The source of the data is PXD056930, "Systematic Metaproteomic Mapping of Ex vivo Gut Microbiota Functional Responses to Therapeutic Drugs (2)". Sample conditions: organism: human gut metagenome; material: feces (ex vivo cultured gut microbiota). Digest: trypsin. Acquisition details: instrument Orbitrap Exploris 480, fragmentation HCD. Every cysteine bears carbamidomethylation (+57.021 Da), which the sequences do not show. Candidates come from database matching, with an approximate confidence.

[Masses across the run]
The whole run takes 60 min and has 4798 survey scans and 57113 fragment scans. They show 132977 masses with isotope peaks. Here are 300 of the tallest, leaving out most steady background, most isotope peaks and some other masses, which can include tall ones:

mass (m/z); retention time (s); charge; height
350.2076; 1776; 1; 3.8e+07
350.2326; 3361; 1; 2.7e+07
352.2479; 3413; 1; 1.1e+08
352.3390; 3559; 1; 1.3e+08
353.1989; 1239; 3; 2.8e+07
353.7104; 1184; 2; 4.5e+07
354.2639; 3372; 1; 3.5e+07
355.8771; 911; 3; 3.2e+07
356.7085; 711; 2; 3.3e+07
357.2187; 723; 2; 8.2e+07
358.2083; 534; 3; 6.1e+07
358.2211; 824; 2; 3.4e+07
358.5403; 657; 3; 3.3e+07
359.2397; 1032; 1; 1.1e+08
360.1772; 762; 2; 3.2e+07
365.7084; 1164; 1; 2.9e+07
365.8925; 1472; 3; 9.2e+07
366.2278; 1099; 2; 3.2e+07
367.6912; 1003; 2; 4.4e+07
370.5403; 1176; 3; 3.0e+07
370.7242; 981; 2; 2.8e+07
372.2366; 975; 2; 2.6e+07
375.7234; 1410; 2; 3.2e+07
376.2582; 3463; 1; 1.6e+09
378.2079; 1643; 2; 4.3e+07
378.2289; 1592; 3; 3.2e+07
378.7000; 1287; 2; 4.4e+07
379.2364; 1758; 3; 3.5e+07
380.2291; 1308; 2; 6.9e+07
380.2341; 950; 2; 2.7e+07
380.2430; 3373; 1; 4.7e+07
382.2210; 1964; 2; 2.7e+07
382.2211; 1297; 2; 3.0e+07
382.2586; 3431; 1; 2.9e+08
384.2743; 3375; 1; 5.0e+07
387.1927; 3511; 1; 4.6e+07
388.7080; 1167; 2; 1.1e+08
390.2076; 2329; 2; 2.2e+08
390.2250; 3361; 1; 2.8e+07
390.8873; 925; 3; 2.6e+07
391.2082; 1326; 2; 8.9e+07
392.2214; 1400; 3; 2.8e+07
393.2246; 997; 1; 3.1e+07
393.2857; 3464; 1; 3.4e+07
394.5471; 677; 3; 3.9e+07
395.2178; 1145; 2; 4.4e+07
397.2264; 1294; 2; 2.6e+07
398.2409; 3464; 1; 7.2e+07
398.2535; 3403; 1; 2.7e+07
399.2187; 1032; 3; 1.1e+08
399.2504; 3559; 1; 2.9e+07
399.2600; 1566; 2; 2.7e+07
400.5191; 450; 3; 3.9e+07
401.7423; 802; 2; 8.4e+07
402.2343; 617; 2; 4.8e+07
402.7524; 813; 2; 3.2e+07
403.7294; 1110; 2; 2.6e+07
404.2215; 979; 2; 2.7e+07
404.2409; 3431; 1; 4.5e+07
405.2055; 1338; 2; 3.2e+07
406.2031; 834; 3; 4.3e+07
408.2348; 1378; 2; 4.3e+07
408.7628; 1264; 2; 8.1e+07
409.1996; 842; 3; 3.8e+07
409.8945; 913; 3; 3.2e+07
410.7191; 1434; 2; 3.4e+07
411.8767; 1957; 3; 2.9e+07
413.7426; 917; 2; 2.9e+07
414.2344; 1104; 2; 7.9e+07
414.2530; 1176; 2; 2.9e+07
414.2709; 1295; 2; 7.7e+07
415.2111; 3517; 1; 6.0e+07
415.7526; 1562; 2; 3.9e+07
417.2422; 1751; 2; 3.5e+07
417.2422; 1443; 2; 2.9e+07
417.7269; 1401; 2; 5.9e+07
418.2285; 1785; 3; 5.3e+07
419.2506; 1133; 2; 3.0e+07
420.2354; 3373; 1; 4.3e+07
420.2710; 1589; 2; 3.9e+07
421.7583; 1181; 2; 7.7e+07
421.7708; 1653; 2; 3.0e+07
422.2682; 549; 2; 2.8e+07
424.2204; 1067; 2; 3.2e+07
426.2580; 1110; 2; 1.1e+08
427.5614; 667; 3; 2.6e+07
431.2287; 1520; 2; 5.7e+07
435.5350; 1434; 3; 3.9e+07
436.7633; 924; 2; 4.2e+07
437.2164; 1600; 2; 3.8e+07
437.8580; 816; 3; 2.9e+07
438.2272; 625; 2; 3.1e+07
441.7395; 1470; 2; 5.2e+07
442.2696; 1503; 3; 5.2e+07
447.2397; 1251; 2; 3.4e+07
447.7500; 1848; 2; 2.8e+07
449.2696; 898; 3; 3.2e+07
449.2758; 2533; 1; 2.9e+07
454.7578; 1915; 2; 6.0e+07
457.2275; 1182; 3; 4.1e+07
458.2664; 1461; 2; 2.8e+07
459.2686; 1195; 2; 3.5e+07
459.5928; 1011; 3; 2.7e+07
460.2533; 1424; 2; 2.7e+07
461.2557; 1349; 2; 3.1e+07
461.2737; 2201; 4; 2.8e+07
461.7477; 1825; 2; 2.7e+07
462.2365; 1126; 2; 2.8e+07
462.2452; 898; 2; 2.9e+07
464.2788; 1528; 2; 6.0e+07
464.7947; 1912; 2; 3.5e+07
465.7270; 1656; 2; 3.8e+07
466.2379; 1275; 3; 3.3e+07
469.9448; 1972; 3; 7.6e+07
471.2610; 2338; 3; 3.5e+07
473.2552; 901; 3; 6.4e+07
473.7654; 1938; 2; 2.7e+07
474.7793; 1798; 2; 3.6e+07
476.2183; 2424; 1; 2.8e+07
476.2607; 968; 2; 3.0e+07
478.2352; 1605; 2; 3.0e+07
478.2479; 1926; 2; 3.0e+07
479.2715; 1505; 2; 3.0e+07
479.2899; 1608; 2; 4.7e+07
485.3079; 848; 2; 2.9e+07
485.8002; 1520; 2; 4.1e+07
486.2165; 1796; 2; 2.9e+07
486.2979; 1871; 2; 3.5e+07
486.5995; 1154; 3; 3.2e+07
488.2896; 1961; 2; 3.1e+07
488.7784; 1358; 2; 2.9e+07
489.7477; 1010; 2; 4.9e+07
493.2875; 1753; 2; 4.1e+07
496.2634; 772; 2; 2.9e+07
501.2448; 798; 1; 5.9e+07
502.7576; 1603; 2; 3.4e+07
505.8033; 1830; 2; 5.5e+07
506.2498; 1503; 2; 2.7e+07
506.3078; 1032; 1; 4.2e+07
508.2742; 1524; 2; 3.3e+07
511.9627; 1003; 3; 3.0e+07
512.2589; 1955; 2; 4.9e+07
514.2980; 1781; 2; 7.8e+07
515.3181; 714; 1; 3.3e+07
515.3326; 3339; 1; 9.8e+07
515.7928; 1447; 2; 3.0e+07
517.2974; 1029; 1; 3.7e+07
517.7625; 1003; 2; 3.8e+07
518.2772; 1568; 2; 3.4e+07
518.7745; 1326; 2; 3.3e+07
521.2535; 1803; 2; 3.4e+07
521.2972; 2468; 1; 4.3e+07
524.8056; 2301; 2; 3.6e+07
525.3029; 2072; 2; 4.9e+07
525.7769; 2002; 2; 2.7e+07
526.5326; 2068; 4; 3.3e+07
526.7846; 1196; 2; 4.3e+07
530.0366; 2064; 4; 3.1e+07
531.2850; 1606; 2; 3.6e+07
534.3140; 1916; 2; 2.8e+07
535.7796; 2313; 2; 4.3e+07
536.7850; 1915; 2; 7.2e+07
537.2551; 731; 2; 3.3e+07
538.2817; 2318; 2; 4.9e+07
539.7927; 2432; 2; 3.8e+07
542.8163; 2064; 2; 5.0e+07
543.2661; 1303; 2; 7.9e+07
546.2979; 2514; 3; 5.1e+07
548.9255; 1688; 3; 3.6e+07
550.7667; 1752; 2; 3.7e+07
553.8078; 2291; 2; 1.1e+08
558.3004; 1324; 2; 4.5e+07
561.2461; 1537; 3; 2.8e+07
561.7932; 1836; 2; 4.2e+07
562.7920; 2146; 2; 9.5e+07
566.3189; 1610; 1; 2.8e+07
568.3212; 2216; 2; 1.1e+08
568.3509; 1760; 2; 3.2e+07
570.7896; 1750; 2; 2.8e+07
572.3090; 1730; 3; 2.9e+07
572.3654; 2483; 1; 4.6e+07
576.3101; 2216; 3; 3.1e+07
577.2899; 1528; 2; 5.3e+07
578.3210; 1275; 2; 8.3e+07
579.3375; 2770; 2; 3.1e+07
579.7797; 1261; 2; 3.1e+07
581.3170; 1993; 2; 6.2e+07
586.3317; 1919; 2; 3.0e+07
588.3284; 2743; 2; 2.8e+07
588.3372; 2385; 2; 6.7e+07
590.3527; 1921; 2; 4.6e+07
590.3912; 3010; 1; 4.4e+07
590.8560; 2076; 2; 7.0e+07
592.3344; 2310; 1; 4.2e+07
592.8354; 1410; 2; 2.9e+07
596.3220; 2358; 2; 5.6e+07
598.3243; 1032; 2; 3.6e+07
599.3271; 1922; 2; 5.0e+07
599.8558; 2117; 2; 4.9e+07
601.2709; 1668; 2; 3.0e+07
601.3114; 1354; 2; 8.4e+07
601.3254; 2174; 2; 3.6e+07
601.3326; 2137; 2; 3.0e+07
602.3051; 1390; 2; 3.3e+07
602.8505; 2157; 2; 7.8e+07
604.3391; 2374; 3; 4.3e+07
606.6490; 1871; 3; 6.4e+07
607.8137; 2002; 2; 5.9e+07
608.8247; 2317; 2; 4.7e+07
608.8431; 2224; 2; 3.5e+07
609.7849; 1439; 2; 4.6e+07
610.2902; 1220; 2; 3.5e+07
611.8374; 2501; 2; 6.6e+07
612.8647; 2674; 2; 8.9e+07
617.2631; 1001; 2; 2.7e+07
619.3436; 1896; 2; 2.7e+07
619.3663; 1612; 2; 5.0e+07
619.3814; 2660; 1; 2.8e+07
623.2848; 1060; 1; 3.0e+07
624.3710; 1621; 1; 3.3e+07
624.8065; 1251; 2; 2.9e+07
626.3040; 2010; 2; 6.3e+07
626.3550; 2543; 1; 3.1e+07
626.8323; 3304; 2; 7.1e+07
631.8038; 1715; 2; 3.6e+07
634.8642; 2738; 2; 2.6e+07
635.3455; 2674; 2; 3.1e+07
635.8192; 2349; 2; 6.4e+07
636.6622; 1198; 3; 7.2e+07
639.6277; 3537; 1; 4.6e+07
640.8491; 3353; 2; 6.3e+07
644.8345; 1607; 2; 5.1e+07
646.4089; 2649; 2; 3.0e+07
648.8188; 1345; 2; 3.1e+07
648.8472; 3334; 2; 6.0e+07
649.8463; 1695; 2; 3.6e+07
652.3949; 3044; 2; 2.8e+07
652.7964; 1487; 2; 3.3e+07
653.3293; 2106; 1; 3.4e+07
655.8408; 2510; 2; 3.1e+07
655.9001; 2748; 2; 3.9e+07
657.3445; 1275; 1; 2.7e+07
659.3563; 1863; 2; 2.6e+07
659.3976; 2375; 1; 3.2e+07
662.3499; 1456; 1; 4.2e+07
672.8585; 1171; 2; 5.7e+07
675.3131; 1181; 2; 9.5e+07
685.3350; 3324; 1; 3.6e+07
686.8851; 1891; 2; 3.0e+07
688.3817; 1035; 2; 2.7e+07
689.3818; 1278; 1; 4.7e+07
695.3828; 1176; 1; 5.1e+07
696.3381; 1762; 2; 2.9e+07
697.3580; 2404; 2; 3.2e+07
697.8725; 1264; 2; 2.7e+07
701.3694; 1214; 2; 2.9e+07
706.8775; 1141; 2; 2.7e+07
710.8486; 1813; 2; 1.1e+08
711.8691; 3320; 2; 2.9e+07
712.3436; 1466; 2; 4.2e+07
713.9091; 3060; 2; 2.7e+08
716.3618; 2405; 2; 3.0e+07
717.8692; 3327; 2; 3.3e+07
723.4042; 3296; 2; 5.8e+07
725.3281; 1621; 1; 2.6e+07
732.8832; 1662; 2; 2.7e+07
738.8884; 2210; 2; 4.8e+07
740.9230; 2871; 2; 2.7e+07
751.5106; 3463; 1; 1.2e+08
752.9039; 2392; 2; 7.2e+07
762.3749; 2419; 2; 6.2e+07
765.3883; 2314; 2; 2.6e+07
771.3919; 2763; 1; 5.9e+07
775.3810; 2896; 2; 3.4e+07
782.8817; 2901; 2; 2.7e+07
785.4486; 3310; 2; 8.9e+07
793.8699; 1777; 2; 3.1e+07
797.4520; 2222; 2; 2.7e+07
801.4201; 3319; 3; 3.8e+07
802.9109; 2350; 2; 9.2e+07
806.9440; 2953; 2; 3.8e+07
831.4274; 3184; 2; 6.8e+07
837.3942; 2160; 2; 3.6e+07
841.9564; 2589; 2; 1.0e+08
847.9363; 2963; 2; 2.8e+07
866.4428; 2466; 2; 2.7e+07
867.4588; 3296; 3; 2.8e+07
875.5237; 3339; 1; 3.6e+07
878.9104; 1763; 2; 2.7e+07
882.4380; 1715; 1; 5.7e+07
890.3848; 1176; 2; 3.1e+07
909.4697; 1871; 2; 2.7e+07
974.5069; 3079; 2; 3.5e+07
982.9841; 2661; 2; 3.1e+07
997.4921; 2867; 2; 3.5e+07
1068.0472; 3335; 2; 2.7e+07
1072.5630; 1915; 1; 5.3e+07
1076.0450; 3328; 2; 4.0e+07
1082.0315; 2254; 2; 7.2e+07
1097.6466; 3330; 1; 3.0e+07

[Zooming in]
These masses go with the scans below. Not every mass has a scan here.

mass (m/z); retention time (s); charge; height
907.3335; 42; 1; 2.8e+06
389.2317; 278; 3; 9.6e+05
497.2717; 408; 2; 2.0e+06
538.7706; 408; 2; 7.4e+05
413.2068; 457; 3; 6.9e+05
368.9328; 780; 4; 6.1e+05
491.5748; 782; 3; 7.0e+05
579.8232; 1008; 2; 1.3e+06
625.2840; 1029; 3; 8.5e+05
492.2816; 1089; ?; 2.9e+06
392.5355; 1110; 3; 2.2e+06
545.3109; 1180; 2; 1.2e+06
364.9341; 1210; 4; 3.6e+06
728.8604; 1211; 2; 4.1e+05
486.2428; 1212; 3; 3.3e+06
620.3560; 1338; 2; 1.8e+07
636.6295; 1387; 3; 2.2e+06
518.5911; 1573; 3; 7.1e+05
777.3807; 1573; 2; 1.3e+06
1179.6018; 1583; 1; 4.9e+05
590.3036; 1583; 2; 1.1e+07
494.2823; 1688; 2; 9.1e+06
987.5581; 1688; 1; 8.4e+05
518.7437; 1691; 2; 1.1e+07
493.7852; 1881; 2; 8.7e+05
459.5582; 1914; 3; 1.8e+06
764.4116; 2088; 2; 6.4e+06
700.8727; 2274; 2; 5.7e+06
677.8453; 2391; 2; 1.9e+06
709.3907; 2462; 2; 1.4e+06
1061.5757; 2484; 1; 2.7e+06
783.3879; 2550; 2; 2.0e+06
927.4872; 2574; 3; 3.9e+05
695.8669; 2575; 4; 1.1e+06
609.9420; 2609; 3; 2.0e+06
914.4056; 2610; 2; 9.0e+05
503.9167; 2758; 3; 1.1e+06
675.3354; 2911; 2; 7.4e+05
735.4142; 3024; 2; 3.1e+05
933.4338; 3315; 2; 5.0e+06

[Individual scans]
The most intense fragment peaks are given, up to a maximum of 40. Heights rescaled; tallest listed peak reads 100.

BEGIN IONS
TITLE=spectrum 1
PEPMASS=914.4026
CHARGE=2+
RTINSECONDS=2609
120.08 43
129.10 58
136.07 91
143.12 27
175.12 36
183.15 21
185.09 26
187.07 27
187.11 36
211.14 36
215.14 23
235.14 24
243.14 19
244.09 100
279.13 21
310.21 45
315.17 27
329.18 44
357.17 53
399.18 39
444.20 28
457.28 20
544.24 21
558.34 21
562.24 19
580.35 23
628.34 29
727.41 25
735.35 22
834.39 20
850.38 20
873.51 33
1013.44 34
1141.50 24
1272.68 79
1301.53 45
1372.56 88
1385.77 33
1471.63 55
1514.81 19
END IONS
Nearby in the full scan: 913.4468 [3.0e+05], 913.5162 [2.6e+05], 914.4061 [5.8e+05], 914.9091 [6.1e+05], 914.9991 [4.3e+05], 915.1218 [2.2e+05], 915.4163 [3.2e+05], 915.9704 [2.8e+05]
Marked peaks: 175.12 y1 +R, 735.35 y5, 850.38 y6 +D, 1013.44 y7 +Y, 1141.50 y8 +Q, 1301.53 y9 +C, 1372.56 y10 +A, 1471.63 y11 +V, 187.07 b2 +DA, 244.09 b3 +G, 357.17 b4 +I, 562.24 y8-H2O²⁺, 329.18 a4, 120.08 F immonium, 136.07 Y immonium
Candidates, best first:
#1 DAGIVACQYDEFFHR (confidence 90%)

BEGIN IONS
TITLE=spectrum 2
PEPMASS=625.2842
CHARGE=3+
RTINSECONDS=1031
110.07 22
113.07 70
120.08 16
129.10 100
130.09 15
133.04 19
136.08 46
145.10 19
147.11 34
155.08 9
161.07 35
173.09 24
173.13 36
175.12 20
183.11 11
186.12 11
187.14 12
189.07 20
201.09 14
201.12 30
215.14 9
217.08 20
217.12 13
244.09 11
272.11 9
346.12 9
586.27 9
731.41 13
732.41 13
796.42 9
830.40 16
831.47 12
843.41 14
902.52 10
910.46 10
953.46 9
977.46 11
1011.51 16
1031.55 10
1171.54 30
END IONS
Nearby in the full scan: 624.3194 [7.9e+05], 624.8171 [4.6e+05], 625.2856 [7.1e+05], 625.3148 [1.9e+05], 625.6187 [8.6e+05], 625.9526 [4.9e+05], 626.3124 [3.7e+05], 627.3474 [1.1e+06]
Marked peaks: 147.11 y1 +K, 796.42 y6, 910.46 y7 +N, 1011.51 y8 +T, 1171.54 y9 +C, 586.27 y9²⁺, 189.07 b2 +GM, 129.10 y1-H2O, 130.09 y1-NH3, 272.11 b3-H2O, 161.07 a2, 133.04 C(cam) immonium, 136.08 Y immonium
Candidates, best first:
#1 GMTAENVCTNETYQKK (confidence 90%)

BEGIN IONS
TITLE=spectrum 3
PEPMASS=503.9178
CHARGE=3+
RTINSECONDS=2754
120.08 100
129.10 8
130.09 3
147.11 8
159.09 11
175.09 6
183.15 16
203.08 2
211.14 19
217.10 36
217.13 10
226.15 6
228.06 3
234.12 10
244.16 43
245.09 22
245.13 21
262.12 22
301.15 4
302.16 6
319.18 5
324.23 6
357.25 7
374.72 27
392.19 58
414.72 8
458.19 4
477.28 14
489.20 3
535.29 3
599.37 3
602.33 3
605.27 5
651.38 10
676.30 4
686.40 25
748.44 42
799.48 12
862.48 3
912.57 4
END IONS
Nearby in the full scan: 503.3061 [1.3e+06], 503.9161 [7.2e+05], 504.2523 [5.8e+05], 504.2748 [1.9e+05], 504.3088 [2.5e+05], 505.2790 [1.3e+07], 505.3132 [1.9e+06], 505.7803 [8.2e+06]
Marked peaks: 147.11 y1 +K, 535.29 y5, 458.19 b4, 605.27 b5 +F, 676.30 b6 +A, 129.10 y1-H2O, 130.09 y1-NH3, 120.08 F immonium
Candidates, best first:
#1 RADDFAAEVASMVK (confidence 90%)

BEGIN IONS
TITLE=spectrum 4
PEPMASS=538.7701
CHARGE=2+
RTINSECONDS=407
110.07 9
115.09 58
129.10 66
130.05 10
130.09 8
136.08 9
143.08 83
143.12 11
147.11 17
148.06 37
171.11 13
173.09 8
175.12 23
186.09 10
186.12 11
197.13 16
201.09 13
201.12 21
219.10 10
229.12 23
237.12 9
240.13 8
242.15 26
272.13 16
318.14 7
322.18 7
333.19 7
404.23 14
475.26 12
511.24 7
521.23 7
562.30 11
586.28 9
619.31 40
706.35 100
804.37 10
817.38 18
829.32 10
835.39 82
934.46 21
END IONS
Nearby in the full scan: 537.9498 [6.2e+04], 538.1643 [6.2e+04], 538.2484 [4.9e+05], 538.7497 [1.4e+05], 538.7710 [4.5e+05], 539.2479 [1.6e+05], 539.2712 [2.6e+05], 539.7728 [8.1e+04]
Marked peaks: 175.12 y1 +R, 333.19 y3 +AS, 404.23 y4 +A, 475.26 y5 +A, 562.30 y6 +S, 619.31 y7 +G, 706.35 y8 +S, 835.39 y9 +E, 934.46 y10 +V, 143.08 b2 +AA, 242.15 b3 +V, 817.38 y9-H2O, 115.09 a2, 143.12 internal AV-CO, 171.11 internal AV, 201.12 internal VE-CO, 229.12 internal VE
Candidates, best first:
#1 AAVESGSAAASR (confidence 99%)

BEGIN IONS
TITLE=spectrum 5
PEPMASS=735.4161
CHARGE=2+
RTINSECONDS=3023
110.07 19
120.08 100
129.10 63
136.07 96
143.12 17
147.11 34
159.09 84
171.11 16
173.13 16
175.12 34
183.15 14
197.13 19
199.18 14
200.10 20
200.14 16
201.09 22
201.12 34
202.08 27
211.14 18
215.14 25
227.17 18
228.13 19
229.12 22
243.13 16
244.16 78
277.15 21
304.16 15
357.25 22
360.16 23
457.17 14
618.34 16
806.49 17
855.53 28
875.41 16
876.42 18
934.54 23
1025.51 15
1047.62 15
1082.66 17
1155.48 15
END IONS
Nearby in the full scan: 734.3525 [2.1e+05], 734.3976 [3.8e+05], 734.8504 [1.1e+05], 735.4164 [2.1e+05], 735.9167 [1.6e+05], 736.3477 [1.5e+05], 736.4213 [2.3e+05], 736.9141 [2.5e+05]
Marked peaks: 147.11 y1 +K, 244.16 y2 +P, 357.25 y3 +L, 855.53 y8, 1082.66 y10 +NL, 202.08 b3 +SGG, 129.10 y1-H2O, 159.09 W immonium
Candidates, best first:
#1 SGGWNLSQLAVLPK (confidence 90%)

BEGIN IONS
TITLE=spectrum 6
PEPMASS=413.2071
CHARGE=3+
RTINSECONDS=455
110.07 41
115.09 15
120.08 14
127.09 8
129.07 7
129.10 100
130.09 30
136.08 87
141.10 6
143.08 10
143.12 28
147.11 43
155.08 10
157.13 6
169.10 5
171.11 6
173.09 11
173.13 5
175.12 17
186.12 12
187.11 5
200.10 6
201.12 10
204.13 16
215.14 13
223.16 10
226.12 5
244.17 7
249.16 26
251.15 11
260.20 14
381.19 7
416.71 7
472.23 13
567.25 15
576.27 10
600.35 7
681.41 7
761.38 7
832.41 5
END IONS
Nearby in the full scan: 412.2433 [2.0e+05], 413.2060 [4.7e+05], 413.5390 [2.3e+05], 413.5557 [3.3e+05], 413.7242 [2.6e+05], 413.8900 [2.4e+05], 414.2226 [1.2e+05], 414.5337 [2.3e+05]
Marked peaks: 147.11 y1 +K, 204.13 y2 +G, 576.27 y5 +DQQ(deam), 761.38 y7 +GK, 381.19 y7²⁺, 832.41 y8 +A, 416.71 y8²⁺, 129.10 y1-H2O, 130.09 y1-NH3, 186.12 y2-H2O, 187.11 y2-NH3, 472.23 y9-H2O²⁺, 249.16 a2, 136.08 Y immonium
Candidates, best first:
#1 YIEAGKDQQ(deam)GK (confidence 60%)
#2 YIEAGKDQ(deam)QGK (confidence 35%)
The doubt is over which residue is modified.

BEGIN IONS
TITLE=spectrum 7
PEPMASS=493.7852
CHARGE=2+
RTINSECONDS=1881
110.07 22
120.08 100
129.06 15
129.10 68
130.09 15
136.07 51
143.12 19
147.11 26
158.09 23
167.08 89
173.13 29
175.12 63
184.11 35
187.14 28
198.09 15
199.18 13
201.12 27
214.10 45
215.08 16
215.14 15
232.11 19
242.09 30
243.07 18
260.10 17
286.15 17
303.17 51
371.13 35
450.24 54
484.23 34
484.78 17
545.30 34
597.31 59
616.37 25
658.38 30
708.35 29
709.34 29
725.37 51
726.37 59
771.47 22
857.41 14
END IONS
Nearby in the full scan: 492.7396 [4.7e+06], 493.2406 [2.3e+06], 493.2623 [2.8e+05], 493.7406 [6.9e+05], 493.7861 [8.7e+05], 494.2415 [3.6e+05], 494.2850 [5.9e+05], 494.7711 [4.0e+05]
Marked peaks: 175.12 y1 +R, 545.30 y4 +EQI, 658.38 y5 +L, 771.47 y6 +L, 158.09 y1-NH3, 198.09 b2-H2O, 484.78 precursor-H2O²⁺
Candidates, best first:
#1 QSLLEQIR (confidence 98%)

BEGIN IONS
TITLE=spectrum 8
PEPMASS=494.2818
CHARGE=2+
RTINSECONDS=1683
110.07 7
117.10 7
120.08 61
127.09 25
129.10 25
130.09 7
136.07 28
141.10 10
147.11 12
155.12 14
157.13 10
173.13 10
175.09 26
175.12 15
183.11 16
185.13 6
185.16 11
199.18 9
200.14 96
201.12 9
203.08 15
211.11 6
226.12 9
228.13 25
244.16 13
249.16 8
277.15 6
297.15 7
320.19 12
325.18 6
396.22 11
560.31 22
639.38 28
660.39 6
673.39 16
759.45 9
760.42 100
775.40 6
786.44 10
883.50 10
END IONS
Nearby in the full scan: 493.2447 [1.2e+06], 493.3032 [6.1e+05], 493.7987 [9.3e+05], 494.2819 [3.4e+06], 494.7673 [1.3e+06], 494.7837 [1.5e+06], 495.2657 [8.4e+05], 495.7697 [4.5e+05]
Marked peaks: 175.12 y1 +R, 560.31 y5, 673.39 y6 +I, 760.42 y7 +S, 228.13 b2 +NI, 211.11 b2-NH3, 297.15 b3-H2O, 200.14 a2
Candidates, best first:
#1 NISISNIAR (confidence 85%)
#2 another sequence or form (confidence 15%)

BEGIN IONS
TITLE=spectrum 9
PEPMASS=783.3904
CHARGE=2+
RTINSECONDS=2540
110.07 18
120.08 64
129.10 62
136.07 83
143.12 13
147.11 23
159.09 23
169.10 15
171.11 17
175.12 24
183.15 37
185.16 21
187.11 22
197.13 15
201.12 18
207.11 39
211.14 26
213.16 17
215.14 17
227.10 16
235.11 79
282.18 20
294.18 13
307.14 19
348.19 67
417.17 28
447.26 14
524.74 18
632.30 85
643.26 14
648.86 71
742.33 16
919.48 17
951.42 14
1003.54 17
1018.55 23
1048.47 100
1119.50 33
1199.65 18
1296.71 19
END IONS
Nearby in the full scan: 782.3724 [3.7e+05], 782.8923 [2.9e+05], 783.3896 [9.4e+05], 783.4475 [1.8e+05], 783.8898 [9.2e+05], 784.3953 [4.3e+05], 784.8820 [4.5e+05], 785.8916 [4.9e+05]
Marked peaks: 147.11 y1 +K, 307.14 y2 +C, 632.30 y5 +PEV, 951.42 y8 +GFD, 1048.47 y9 +P, 524.74 y9²⁺, 1119.50 y10 +A, 235.11 b2 +SF, 348.19 b3 +I, 447.26 b4 +V, 129.10 y1-H2O, 207.11 a2, 143.12 internal VA-CO, 169.10 internal AP, 171.11 internal VA, 185.16 internal IV-CO, 213.16 internal IV, 227.10 internal PE, 417.17 internal PGFD, 643.26 internal PGFDPE, 120.08 F immonium
Candidates, best first:
#1 SFIVAPGFDPEVCK (confidence 99%)

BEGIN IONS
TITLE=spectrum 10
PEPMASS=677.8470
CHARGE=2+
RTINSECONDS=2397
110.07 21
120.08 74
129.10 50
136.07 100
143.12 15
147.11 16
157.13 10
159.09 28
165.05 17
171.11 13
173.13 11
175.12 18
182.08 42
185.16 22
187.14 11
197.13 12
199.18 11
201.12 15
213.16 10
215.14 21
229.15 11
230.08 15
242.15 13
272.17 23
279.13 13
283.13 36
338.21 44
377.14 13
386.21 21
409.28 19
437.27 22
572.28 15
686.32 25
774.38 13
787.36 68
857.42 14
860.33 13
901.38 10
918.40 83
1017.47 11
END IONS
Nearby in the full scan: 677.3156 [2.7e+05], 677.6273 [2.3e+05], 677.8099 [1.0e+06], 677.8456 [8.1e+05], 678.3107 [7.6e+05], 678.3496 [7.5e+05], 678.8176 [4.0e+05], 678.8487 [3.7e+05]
Marked peaks: 175.12 y1 +R, 272.17 y2 +P, 386.21 y3 +N, 572.28 y5 +AD, 686.32 y6 +N, 787.36 y7 +T, 918.40 y8 +M, 1017.47 y9 +V, 338.21 b3 +(pyro)-QLL, 437.27 b4 +V, 901.38 y8-NH3, 197.13 a2, 409.28 a4
Candidates, best first:
#1 (pyro)-QLLVMTNADNPR (confidence 99%)

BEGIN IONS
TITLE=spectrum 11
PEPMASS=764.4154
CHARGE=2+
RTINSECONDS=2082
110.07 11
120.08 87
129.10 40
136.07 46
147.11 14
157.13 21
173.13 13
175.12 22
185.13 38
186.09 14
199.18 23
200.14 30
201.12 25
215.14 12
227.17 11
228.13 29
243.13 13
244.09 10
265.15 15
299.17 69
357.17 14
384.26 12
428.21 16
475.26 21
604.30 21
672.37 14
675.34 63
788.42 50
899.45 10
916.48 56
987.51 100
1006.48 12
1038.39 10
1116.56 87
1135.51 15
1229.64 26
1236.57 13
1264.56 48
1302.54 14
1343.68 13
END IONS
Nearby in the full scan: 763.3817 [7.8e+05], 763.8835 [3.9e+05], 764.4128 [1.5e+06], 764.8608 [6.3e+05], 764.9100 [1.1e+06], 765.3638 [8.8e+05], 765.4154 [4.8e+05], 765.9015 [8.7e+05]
Marked peaks: 175.12 y1 +R, 475.26 y4 +AQT, 604.30 y5 +E, 675.34 y6 +A, 788.42 y7 +L, 916.48 y8 +Q, 987.51 y9 +A, 1116.56 y10 +E, 1229.64 y11 +L, 1343.68 y12 +N, 185.13 b2 +IA, 299.17 b3 +N, 899.45 y8-NH3, 157.13 a2, 186.09 internal AN, 200.14 internal NL-CO, 215.14 internal LE-CO, 228.13 internal NL, 243.13 internal LE, 357.17 internal NLE, 428.21 internal ANLE
Candidates, best first:
#1 IANLEAQLAEAQTR (confidence 90%)

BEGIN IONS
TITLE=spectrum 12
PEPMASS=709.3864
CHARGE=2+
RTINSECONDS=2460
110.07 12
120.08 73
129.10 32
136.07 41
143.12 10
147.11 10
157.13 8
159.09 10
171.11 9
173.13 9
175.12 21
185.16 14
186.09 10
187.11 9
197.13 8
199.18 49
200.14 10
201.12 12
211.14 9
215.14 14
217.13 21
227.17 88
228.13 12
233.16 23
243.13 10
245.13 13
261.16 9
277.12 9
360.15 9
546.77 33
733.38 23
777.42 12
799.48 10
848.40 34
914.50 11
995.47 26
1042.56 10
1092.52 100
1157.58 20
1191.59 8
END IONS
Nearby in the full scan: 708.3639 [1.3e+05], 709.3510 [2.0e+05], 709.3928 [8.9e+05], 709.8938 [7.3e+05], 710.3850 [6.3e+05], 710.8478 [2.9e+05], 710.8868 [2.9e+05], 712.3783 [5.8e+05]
Marked peaks: 175.12 y1 +R, 733.38 y7, 848.40 y8 +D, 995.47 y9 +F, 1092.52 y10 +P, 546.77 y10²⁺, 1191.59 y11 +V, 227.17 b2 +IL, 199.18 a2, 197.13 internal VP, 217.13 internal PF-CO, 245.13 internal PF, 360.15 internal PFD, 120.08 F immonium
Candidates, best first:
#1 ILVPFDGSETALR (confidence 99%)

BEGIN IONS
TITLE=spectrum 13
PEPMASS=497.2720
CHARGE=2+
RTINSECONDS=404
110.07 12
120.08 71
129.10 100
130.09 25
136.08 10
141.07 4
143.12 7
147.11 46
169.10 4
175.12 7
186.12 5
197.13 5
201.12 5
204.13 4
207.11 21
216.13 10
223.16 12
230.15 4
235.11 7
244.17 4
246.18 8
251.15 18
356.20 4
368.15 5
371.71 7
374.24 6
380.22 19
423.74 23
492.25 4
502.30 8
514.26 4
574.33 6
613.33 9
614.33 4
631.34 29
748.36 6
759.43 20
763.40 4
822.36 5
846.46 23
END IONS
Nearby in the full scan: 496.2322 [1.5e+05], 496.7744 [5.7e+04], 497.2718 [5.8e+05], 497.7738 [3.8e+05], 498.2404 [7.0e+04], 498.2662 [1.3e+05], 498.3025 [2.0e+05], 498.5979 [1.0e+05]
Marked peaks: 147.11 y1 +K, 246.18 y2 +V, 374.24 y4 +GA, 502.30 y5 +Q, 631.34 y6 +E, 759.43 y7 +K, 380.22 y7²⁺, 846.46 y8 +S, 423.74 y8²⁺, 235.11 b2 +FS, 492.25 b4 +KE, 748.36 b7 +QGA, 129.10 y1-H2O, 130.09 y1-NH3, 613.33 y6-H2O, 371.71 y7-NH3²⁺, 207.11 a2, 216.13 internal SK, 356.20 internal QGAV, 120.08 F immonium
Candidates, best first:
#1 FSKEQGAVK (confidence 99%)

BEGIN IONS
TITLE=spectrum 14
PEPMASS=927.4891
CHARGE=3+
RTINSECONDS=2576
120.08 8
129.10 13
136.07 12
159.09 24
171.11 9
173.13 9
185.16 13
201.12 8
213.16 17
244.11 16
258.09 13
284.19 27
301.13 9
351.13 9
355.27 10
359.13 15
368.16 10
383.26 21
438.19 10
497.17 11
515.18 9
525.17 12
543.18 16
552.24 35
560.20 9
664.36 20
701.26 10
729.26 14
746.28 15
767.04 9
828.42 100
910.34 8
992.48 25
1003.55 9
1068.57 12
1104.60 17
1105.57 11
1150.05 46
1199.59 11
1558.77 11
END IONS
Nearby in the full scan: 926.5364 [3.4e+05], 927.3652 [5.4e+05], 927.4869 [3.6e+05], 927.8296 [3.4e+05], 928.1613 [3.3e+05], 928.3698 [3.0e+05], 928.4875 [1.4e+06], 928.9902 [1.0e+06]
Marked peaks: 1150.05 y20²⁺, 1199.59 y21²⁺ +V, 213.16 b2 +LV, 284.19 b3 +A, 383.26 b4 +V, 1068.57 b10, 129.10 y1-H2O, 185.16 a2, 355.27 a4
Candidates, best first:
#1 LVAVVPCDITDKVRPLGEIDEDAQK (confidence 60%)
#2 another sequence or form (confidence 40%)

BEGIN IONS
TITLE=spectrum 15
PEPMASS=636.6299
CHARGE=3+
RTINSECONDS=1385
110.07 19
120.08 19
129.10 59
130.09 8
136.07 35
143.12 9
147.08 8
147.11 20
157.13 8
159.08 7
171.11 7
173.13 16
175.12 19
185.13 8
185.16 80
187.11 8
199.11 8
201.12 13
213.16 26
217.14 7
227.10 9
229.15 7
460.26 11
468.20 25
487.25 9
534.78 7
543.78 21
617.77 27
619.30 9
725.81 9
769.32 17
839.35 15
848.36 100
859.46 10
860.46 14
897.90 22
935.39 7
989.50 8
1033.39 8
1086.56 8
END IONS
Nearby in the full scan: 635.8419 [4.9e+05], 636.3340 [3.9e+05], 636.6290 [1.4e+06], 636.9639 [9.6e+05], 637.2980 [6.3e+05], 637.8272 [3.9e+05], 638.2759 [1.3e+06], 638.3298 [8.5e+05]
Marked peaks: none
Candidates, best first: no reliable match

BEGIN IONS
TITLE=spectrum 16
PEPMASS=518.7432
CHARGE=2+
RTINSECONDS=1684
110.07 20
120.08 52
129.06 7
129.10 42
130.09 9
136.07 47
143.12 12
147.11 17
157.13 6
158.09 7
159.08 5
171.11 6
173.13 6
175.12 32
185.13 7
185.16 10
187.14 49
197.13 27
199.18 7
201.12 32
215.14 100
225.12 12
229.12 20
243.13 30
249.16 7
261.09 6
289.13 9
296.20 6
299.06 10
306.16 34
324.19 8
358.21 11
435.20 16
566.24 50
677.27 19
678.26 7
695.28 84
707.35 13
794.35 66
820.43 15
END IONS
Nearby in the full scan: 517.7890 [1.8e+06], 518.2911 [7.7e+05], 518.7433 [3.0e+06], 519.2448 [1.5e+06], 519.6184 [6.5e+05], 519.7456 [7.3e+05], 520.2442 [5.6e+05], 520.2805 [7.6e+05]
Marked peaks: 175.12 y1 +R, 306.16 y2 +M, 435.20 y3 +E, 566.24 y4 +M, 695.28 y5 +E, 794.35 y6 +V, 243.13 b2 +EL, 158.09 y1-NH3, 289.13 y2-NH3, 677.27 y5-H2O, 225.12 b2-H2O, 324.19 b3-H2O, 215.14 a2, 201.12 internal VE-CO, 229.12 internal VE, 261.09 internal EM
Candidates, best first:
#1 ELVEMEMR (confidence 99%)

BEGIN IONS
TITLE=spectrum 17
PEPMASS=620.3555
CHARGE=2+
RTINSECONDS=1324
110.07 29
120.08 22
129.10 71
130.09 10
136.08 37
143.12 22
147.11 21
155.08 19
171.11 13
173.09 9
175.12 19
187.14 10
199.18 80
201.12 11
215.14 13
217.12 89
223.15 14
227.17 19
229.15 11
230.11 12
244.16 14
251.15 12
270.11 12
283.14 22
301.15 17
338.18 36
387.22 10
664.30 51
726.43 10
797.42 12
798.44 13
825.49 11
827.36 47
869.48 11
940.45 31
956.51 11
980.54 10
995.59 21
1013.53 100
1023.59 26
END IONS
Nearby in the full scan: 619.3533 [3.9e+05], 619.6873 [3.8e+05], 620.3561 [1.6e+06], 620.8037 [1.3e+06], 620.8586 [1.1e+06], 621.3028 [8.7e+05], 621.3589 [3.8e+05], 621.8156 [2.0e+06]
Marked peaks: 217.12 y2 +PT, 798.44 y7, 869.48 y8 +A, 956.51 y9 +S, 1013.53 y10 +G, 227.17 b2 +LI, 726.43 b7, 825.49 b8 +V, 1023.59 b10 +PT, 199.18 a2
Candidates, best first:
#1 LIGSAQRVPTPT (confidence 99%)

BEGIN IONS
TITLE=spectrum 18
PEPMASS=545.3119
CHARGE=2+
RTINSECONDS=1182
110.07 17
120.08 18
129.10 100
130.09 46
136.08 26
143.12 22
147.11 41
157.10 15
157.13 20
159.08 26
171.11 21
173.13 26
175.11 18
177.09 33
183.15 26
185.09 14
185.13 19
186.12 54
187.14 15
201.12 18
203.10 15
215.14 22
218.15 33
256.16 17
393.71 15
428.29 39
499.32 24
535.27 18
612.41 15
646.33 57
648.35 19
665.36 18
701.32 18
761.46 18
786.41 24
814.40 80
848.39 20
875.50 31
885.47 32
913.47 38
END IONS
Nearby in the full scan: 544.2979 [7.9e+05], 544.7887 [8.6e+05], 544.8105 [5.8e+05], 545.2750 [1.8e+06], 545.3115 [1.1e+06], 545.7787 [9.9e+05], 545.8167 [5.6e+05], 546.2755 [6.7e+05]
Marked peaks: 147.11 y1 +K, 218.15 y2 +A, 535.27 y5 +TTD, 648.35 y6 +I, 201.12 b2 +VT, 129.10 y1-H2O, 130.09 y1-NH3, 173.13 a2
Candidates, best first:
#1 VTQLITTDAK (confidence 99%)

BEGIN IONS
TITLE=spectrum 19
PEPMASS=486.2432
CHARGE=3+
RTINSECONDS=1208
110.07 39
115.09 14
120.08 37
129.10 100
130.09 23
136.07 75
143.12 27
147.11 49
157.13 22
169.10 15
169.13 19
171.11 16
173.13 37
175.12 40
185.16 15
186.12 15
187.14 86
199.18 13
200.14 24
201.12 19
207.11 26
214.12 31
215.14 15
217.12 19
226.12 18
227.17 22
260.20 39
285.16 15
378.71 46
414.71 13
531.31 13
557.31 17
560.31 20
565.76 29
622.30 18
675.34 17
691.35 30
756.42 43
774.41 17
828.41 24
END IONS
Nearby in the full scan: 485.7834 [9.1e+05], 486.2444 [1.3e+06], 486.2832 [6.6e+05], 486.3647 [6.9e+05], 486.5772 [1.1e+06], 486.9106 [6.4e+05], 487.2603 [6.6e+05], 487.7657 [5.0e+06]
Marked peaks: 175.12 y1 +R, 560.31 y5, 691.35 y6 +M, 828.41 y7 +H, 414.71 y7²⁺, 565.76 y10²⁺ +GNM, 622.30 y11²⁺ +I, 214.12 b2 +VN, 186.12 a2, 285.16 internal NIG, 110.07 H immonium
Candidates, best first:
#1 VNIGNMHMAEGKR (confidence 99%)

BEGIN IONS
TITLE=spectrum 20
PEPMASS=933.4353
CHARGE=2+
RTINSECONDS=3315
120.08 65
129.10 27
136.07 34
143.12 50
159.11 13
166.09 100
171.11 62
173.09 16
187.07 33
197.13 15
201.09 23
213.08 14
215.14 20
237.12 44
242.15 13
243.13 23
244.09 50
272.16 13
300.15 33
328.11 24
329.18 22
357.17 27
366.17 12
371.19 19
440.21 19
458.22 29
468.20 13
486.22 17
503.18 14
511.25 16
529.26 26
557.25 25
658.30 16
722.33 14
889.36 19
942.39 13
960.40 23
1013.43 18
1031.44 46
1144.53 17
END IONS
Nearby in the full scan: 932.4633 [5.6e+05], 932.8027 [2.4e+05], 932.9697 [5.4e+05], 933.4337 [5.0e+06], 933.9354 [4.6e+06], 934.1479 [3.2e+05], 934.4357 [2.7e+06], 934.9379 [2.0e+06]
Marked peaks: 166.09 y1 +F, 237.12 y2 +A, 366.17 y3 +E, 722.33 y7, 171.11 b2 +GL, 272.16 b3 +T, 458.22 b5 +DA, 529.26 b6 +A, 658.30 b7 +E, 889.36 b9 +CA, 960.40 b10 +A, 1031.44 b11 +A, 1144.53 b12 +I, 440.21 b5-H2O, 511.25 b6-H2O, 942.39 b10-H2O, 1013.43 b11-H2O, 143.12 a2, 173.09 internal AE-CO, 187.07 internal DA, 197.13 internal LT-H2O, 201.09 internal AE, 215.14 internal LT, 242.15 internal AIG, 243.13 internal LE, 244.09 internal GEG, 300.15 internal IGE, 357.17 internal IGEG, 371.19 internal AIGE, 120.08 F immonium
Candidates, best first:
#1 GLTDAAECAAAIGEGLEAF (confidence 99%)

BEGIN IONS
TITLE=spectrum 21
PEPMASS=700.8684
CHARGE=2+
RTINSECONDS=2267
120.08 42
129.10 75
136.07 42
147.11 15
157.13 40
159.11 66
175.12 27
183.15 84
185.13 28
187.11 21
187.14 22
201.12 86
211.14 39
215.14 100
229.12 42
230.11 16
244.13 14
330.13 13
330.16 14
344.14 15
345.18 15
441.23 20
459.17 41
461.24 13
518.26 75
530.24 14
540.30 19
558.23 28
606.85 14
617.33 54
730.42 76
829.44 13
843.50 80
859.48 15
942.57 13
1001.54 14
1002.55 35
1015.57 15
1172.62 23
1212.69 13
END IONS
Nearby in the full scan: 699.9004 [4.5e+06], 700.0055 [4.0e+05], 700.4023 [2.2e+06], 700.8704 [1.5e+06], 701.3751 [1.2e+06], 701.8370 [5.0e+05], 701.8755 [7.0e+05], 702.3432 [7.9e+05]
Marked peaks: 175.12 y1 +R, 461.24 y4 +GQT, 518.26 y5 +G, 617.33 y6 +V, 730.42 y7 +L, 843.50 y8 +I, 942.57 y9 +V, 1172.62 y11 +DD, 229.12 b2 +DI, 344.14 b3 +D, 459.17 b4 +D, 558.23 b5 +V, 201.12 a2, 530.24 a5, 230.11 internal QT, 330.13 internal DDV
Candidates, best first:
#1 DIDDVILVGGQTR (confidence 99%)

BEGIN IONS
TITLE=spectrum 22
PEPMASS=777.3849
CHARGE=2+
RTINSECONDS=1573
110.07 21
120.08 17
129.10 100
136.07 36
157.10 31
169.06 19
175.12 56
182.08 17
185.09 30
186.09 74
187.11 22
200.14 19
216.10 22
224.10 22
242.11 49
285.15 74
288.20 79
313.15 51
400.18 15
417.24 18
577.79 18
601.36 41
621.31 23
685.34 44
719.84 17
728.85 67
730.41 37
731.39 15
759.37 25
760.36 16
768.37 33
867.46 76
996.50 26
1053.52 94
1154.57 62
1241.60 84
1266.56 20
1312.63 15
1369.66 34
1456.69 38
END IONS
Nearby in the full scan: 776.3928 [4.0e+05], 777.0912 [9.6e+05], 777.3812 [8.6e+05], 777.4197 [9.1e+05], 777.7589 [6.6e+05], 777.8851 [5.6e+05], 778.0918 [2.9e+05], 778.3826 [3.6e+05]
Marked peaks: 175.12 y1 +R, 288.20 y2 +L, 417.24 y3 +E, 601.36 y5 +AL, 730.41 y6 +E, 867.46 y7 +H, 996.50 y8 +E, 1053.52 y9 +G, 1154.57 y10 +T, 577.79 y10²⁺, 1241.60 y11 +S, 621.31 y11²⁺, 1369.66 y13 +GA, 685.34 y13²⁺, 1456.69 y14 +S, 728.85 y14²⁺, 185.09 b2 +PS, 242.11 b3 +G, 313.15 b4 +A, 400.18 b5 +S, 1266.56 b13, 719.84 y14-H2O²⁺, 224.10 b3-H2O, 157.10 a2, 285.15 a4, 768.37 precursor-H2O²⁺, 216.10 internal SGA, 110.07 H immonium
Candidates, best first:
#1 PSGASTGEHEALELR (confidence 99%)

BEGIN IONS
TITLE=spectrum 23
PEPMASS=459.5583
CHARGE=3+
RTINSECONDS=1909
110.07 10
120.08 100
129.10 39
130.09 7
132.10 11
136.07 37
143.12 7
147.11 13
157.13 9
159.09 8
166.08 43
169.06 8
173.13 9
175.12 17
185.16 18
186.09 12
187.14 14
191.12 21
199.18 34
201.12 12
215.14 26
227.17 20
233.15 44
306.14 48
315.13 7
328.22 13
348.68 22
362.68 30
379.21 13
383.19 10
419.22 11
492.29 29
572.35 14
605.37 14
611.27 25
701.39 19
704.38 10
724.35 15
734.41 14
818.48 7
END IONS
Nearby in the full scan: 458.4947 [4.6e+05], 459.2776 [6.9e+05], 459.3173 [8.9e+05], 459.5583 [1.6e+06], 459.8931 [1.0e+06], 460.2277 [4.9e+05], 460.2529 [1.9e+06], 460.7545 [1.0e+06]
Marked peaks: 166.08 y1 +F, 611.27 b5, 306.14 b5²⁺, 724.35 b6 +I, 362.68 b6²⁺, 419.22 b7²⁺ +I, 110.07 H immonium, 120.08 F immonium
Candidates, best first:
#1 RAMHDIIASDTF (confidence 60%)
#2 RAMHDLIASDTF (confidence 10%)
#3 another sequence or form (confidence 30%)
Mass alone cannot separate the I and L versions.

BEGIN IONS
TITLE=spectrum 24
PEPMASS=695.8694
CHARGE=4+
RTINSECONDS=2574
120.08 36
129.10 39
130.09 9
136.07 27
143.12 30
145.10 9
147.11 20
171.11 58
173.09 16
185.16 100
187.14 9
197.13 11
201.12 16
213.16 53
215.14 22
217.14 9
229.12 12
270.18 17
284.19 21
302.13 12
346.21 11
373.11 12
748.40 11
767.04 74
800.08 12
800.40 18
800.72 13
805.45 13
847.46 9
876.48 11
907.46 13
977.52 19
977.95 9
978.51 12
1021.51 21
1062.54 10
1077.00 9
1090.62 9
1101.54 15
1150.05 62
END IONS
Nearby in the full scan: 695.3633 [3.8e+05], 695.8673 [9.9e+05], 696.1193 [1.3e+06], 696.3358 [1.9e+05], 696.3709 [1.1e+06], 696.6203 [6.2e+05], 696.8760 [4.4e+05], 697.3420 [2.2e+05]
Marked peaks: 147.11 y1 +K, 346.21 y3 +AQ, 907.46 y16²⁺, 1021.51 y18²⁺ +DI, 1101.54 y19²⁺ +C, 1150.05 y20²⁺ +P, 767.04 y20³⁺, 213.16 b2 +LV, 284.19 b3 +A, 129.10 y1-H2O, 130.09 y1-NH3, 185.16 a2, 143.12 internal VA-CO, 171.11 internal VA, 187.14 internal IT-CO, 197.13 internal VP, 201.12 internal DI-CO, 215.14 internal IT, 229.12 internal DI, 270.18 internal VAV, 373.11 internal PCD
Candidates, best first:
#1 LVAVVPCDITDKVRPLGEIDEDAQK (confidence 90%)

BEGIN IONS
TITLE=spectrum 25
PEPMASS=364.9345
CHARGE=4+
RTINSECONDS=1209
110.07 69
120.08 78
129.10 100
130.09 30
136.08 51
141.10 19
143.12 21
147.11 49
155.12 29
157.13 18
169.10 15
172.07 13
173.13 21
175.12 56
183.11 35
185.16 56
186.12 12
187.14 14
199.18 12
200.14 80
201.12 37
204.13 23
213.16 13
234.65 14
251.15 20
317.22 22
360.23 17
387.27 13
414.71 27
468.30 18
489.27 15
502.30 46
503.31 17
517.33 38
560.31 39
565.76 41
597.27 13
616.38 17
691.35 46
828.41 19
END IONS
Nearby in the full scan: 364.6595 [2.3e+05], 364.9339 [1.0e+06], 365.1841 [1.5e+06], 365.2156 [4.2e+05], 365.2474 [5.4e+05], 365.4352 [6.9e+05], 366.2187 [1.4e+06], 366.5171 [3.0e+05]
Same neutral mass as scan 19, in a different charge state and at about the same time. Recurring here: scan 19's y1, y5, y6, y7, y7²⁺ and y10²⁺.
Marked peaks: 175.12 y1 +R, 360.23 y3 +GK, 489.27 y4 +E, 560.31 y5 +A, 691.35 y6 +M, 828.41 y7 +H, 414.71 y7²⁺, 565.76 y10²⁺ +GNM, 186.12 a2, 110.07 H immonium
Candidates, best first:
#1 VNIGNMHMAEGKR (confidence 99%)

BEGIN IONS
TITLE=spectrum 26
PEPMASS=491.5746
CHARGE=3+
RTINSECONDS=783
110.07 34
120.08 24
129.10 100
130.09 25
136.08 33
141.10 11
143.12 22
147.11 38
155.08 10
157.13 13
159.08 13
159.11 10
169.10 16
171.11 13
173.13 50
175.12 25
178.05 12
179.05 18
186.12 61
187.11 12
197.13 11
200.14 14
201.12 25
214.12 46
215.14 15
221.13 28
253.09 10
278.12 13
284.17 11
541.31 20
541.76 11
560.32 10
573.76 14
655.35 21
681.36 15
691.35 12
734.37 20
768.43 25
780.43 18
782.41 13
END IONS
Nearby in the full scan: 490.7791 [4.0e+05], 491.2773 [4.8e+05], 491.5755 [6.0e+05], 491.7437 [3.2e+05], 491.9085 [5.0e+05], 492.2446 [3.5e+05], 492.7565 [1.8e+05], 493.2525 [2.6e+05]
Compared with scan 25, the neutral mass is about 15.99 Da heavier. Shared peaks include that scan's y1, y5 and y6. Moved by the same mass, divided by the ion's charge: scan 25's y10²⁺ to 573.76.
Marked peaks: 175.12 y1 +R, 560.32 y5, 691.35 y6 +M, 573.76 y10²⁺, 214.12 b2 +VN, 541.76 y10-CH4SO²⁺, 186.12 a2, 110.07 H immonium
Candidates, best first:
#1 VNIGNM(ox)HMAEGKR (confidence 85%)
#2 another sequence or form (confidence 15%)

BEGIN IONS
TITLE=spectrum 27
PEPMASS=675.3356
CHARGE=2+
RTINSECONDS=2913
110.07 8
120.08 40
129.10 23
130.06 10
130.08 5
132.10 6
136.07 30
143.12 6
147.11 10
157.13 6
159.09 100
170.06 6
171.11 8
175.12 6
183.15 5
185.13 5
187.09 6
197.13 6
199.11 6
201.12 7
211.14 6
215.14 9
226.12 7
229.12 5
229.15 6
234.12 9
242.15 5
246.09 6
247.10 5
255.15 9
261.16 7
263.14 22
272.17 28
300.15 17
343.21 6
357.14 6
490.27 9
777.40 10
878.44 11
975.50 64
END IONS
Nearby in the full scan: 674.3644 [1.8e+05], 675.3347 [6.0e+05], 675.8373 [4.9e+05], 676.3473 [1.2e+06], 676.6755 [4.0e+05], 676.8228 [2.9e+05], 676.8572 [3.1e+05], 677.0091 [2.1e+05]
Marked peaks: 175.12 y1 +R, 272.17 y2 +P, 343.21 y3 +A, 490.27 y4 +F, 777.40 y6 +TW, 878.44 y7 +T, 975.50 y8 +P, 255.15 y2-NH3, 171.11 internal PT-CO, 199.11 internal PT, 300.15 internal PTT, 120.08 F immonium, 159.09 W immonium
Candidates, best first:
#1 STWPTTWFAPR (confidence 99%)

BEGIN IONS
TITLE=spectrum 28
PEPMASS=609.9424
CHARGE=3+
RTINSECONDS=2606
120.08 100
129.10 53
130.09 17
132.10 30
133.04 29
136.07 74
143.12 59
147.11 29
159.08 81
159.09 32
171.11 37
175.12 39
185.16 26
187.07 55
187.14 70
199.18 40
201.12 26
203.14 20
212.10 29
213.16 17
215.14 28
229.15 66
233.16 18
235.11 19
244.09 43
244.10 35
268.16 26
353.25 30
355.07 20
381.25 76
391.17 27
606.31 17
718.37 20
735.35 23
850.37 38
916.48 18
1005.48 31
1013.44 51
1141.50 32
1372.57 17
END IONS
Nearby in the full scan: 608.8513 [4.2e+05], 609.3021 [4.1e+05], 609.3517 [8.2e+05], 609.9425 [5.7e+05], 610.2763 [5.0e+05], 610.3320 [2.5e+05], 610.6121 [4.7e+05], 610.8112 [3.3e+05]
The same neutral mass as scan 1, at another charge and at about the same time. Shared peaks include that scan's b2, b3, y1, y5, y6, y7, y8 and y10.
Marked peaks: 175.12 y1 +R, 606.31 y4 +FFH, 735.35 y5 +E, 850.37 y6 +D, 1013.44 y7 +Y, 1141.50 y8 +Q, 1372.57 y10 +AC, 187.07 b2 +DA, 244.09 b3 +G, 159.08 a2, 120.08 F immonium, 133.04 C(cam) immonium, 136.07 Y immonium
Candidates, best first:
#1 DAGIVACQYDEFFHR (confidence 99%)

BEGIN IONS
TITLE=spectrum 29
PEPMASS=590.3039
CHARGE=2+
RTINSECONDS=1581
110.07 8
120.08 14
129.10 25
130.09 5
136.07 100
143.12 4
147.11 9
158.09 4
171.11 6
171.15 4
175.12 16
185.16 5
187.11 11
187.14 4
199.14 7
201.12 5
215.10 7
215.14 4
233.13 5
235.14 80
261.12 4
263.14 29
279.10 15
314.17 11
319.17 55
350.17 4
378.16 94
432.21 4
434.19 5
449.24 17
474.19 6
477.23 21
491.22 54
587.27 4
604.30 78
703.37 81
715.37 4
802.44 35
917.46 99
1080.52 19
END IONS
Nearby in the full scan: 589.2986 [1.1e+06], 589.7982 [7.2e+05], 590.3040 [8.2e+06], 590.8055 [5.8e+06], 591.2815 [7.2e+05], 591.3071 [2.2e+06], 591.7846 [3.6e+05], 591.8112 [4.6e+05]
Marked peaks: 175.12 y1 +R, 319.17 y3 +GS, 434.19 y4 +D, 491.22 y5 +G, 604.30 y6 +I, 703.37 y7 +V, 802.44 y8 +V, 917.46 y9 +D, 1080.52 y10 +Y, 263.14 b2 +VY, 378.16 b3 +D, 477.23 b4 +V, 158.09 y1-NH3, 474.19 y5-NH3, 587.27 y6-NH3, 235.14 a2, 350.17 a3, 449.24 a4, 143.12 internal IG-CO, 171.11 internal IG, 171.15 internal VV-CO, 187.11 internal DV-CO, 199.14 internal VV, 215.10 internal DV, 279.10 internal YD, 314.17 internal DVV, 136.07 Y immonium
Candidates, best first:
#1 VYDVVIGDGSR (confidence 99%)

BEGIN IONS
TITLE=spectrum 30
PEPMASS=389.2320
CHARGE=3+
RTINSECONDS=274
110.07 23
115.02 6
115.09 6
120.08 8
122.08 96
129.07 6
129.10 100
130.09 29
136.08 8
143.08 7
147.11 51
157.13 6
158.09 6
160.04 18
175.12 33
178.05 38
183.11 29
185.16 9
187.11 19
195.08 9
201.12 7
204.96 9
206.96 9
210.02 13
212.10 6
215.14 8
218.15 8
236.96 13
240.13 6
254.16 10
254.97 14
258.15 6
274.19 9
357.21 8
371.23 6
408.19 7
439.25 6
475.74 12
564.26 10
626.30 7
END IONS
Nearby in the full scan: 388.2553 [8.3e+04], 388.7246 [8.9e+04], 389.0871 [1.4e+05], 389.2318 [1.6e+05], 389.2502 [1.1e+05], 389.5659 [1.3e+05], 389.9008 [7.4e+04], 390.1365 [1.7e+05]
Marked peaks: 147.11 y1 +K, 218.15 y2 +A, 254.16 b2 +RP, 439.25 b9²⁺, 129.10 y1-H2O, 130.09 y1-NH3, 201.12 y2-NH3
Candidates, best first:
#1 RPKPGQAAAAAK (confidence 75%)
#2 another sequence or form (confidence 25%)

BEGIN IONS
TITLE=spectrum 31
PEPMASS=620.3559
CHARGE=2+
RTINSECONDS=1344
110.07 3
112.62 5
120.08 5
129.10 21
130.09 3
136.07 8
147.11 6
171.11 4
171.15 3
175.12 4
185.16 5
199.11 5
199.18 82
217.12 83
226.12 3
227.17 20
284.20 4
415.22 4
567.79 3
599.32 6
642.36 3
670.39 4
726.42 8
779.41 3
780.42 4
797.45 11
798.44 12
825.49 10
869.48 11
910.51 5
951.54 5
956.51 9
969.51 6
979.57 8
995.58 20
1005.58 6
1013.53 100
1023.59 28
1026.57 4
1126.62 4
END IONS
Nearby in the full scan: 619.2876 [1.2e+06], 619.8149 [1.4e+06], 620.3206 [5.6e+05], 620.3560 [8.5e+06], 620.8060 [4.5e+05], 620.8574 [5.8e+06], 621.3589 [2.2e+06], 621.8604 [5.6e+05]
The same precursor as scan 17 and at about the same time. Shared peaks include scan 17's b7, b8, b10, y2, y7, y8, y9 and y10.
Marked peaks: 217.12 y2 +PT, 415.22 y4 +PT, 670.39 y6 +RV, 798.44 y7 +Q, 869.48 y8 +A, 956.51 y9 +S, 1013.53 y10 +G, 1126.62 y11 +I, 227.17 b2 +LI, 284.20 b3 +G, 726.42 b7, 825.49 b8 +V, 1023.59 b10 +PT, 199.11 y2-H2O, 1005.58 b10-H2O, 199.18 a2, 171.11 internal IG
Candidates, best first:
#1 LIGSAQRVPTPT (confidence 99%)

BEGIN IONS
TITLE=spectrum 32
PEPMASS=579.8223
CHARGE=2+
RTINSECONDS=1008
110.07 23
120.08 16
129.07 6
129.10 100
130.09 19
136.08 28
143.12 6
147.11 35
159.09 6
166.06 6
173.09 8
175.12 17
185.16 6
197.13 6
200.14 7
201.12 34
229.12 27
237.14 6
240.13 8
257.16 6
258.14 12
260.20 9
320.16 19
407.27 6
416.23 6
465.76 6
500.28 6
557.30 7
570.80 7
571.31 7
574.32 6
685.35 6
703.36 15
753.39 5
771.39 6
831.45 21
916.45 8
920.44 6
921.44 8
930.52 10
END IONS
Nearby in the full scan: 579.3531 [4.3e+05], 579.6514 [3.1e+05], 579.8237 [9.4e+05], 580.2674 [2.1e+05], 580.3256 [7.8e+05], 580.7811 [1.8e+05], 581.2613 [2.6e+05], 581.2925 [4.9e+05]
Marked peaks: 147.11 y1 +K, 574.32 y5, 703.36 y6 +E, 831.45 y7 +K, 416.23 y7²⁺, 930.52 y8 +V, 465.76 y8²⁺, 229.12 b2 +DL, 771.39 b7, 129.10 y1-H2O, 130.09 y1-NH3, 257.16 y2-H2O, 258.14 y2-NH3, 557.30 y5-NH3, 685.35 y6-H2O, 201.12 a2, 571.31 precursor-NH3²⁺
Candidates, best first:
#1 DLVKEEGIQK (confidence 99%)

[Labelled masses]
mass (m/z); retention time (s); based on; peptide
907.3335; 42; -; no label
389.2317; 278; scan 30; RPKPGQAAAAAK (uncertain)
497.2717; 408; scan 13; FSKEQGAVK
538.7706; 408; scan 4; AAVESGSAAASR
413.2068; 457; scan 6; YIEAGKDQQ(deam)GK (site uncertain)
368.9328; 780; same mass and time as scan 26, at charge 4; VNIGNM(ox)HMAEGKR
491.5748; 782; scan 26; VNIGNM(ox)HMAEGKR
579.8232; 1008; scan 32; DLVKEEGIQK
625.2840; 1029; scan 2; GMTAENVCTNETYQKK
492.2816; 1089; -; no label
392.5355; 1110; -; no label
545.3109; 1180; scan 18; VTQLITTDAK
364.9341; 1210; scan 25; VNIGNMHMAEGKR
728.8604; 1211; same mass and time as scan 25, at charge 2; VNIGNMHMAEGKR
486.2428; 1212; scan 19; VNIGNMHMAEGKR
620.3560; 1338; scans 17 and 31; LIGSAQRVPTPT
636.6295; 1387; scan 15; no label
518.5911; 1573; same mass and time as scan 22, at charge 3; PSGASTGEHEALELR
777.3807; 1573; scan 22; PSGASTGEHEALELR
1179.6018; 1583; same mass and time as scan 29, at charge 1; VYDVVIGDGSR
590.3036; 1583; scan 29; VYDVVIGDGSR
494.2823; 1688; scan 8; NISISNIAR
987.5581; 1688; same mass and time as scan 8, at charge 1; NISISNIAR
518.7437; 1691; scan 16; ELVEMEMR
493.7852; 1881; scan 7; QSLLEQIR
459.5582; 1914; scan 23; RAMHDIIASDTF (uncertain)
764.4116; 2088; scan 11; IANLEAQLAEAQTR
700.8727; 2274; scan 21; DIDDVILVGGQTR
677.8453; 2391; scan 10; (pyro)-QLLVMTNADNPR
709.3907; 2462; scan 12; ILVPFDGSETALR
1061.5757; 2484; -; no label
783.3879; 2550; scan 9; SFIVAPGFDPEVCK
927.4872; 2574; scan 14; LVAVVPCDITDKVRPLGEIDEDAQK (uncertain)
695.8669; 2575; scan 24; LVAVVPCDITDKVRPLGEIDEDAQK
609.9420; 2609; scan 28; DAGIVACQYDEFFHR
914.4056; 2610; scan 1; DAGIVACQYDEFFHR
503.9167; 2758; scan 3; RADDFAAEVASMVK
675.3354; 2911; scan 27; STWPTTWFAPR
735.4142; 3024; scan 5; SGGWNLSQLAVLPK
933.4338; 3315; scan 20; GLTDAAECAAAIGEGLEAF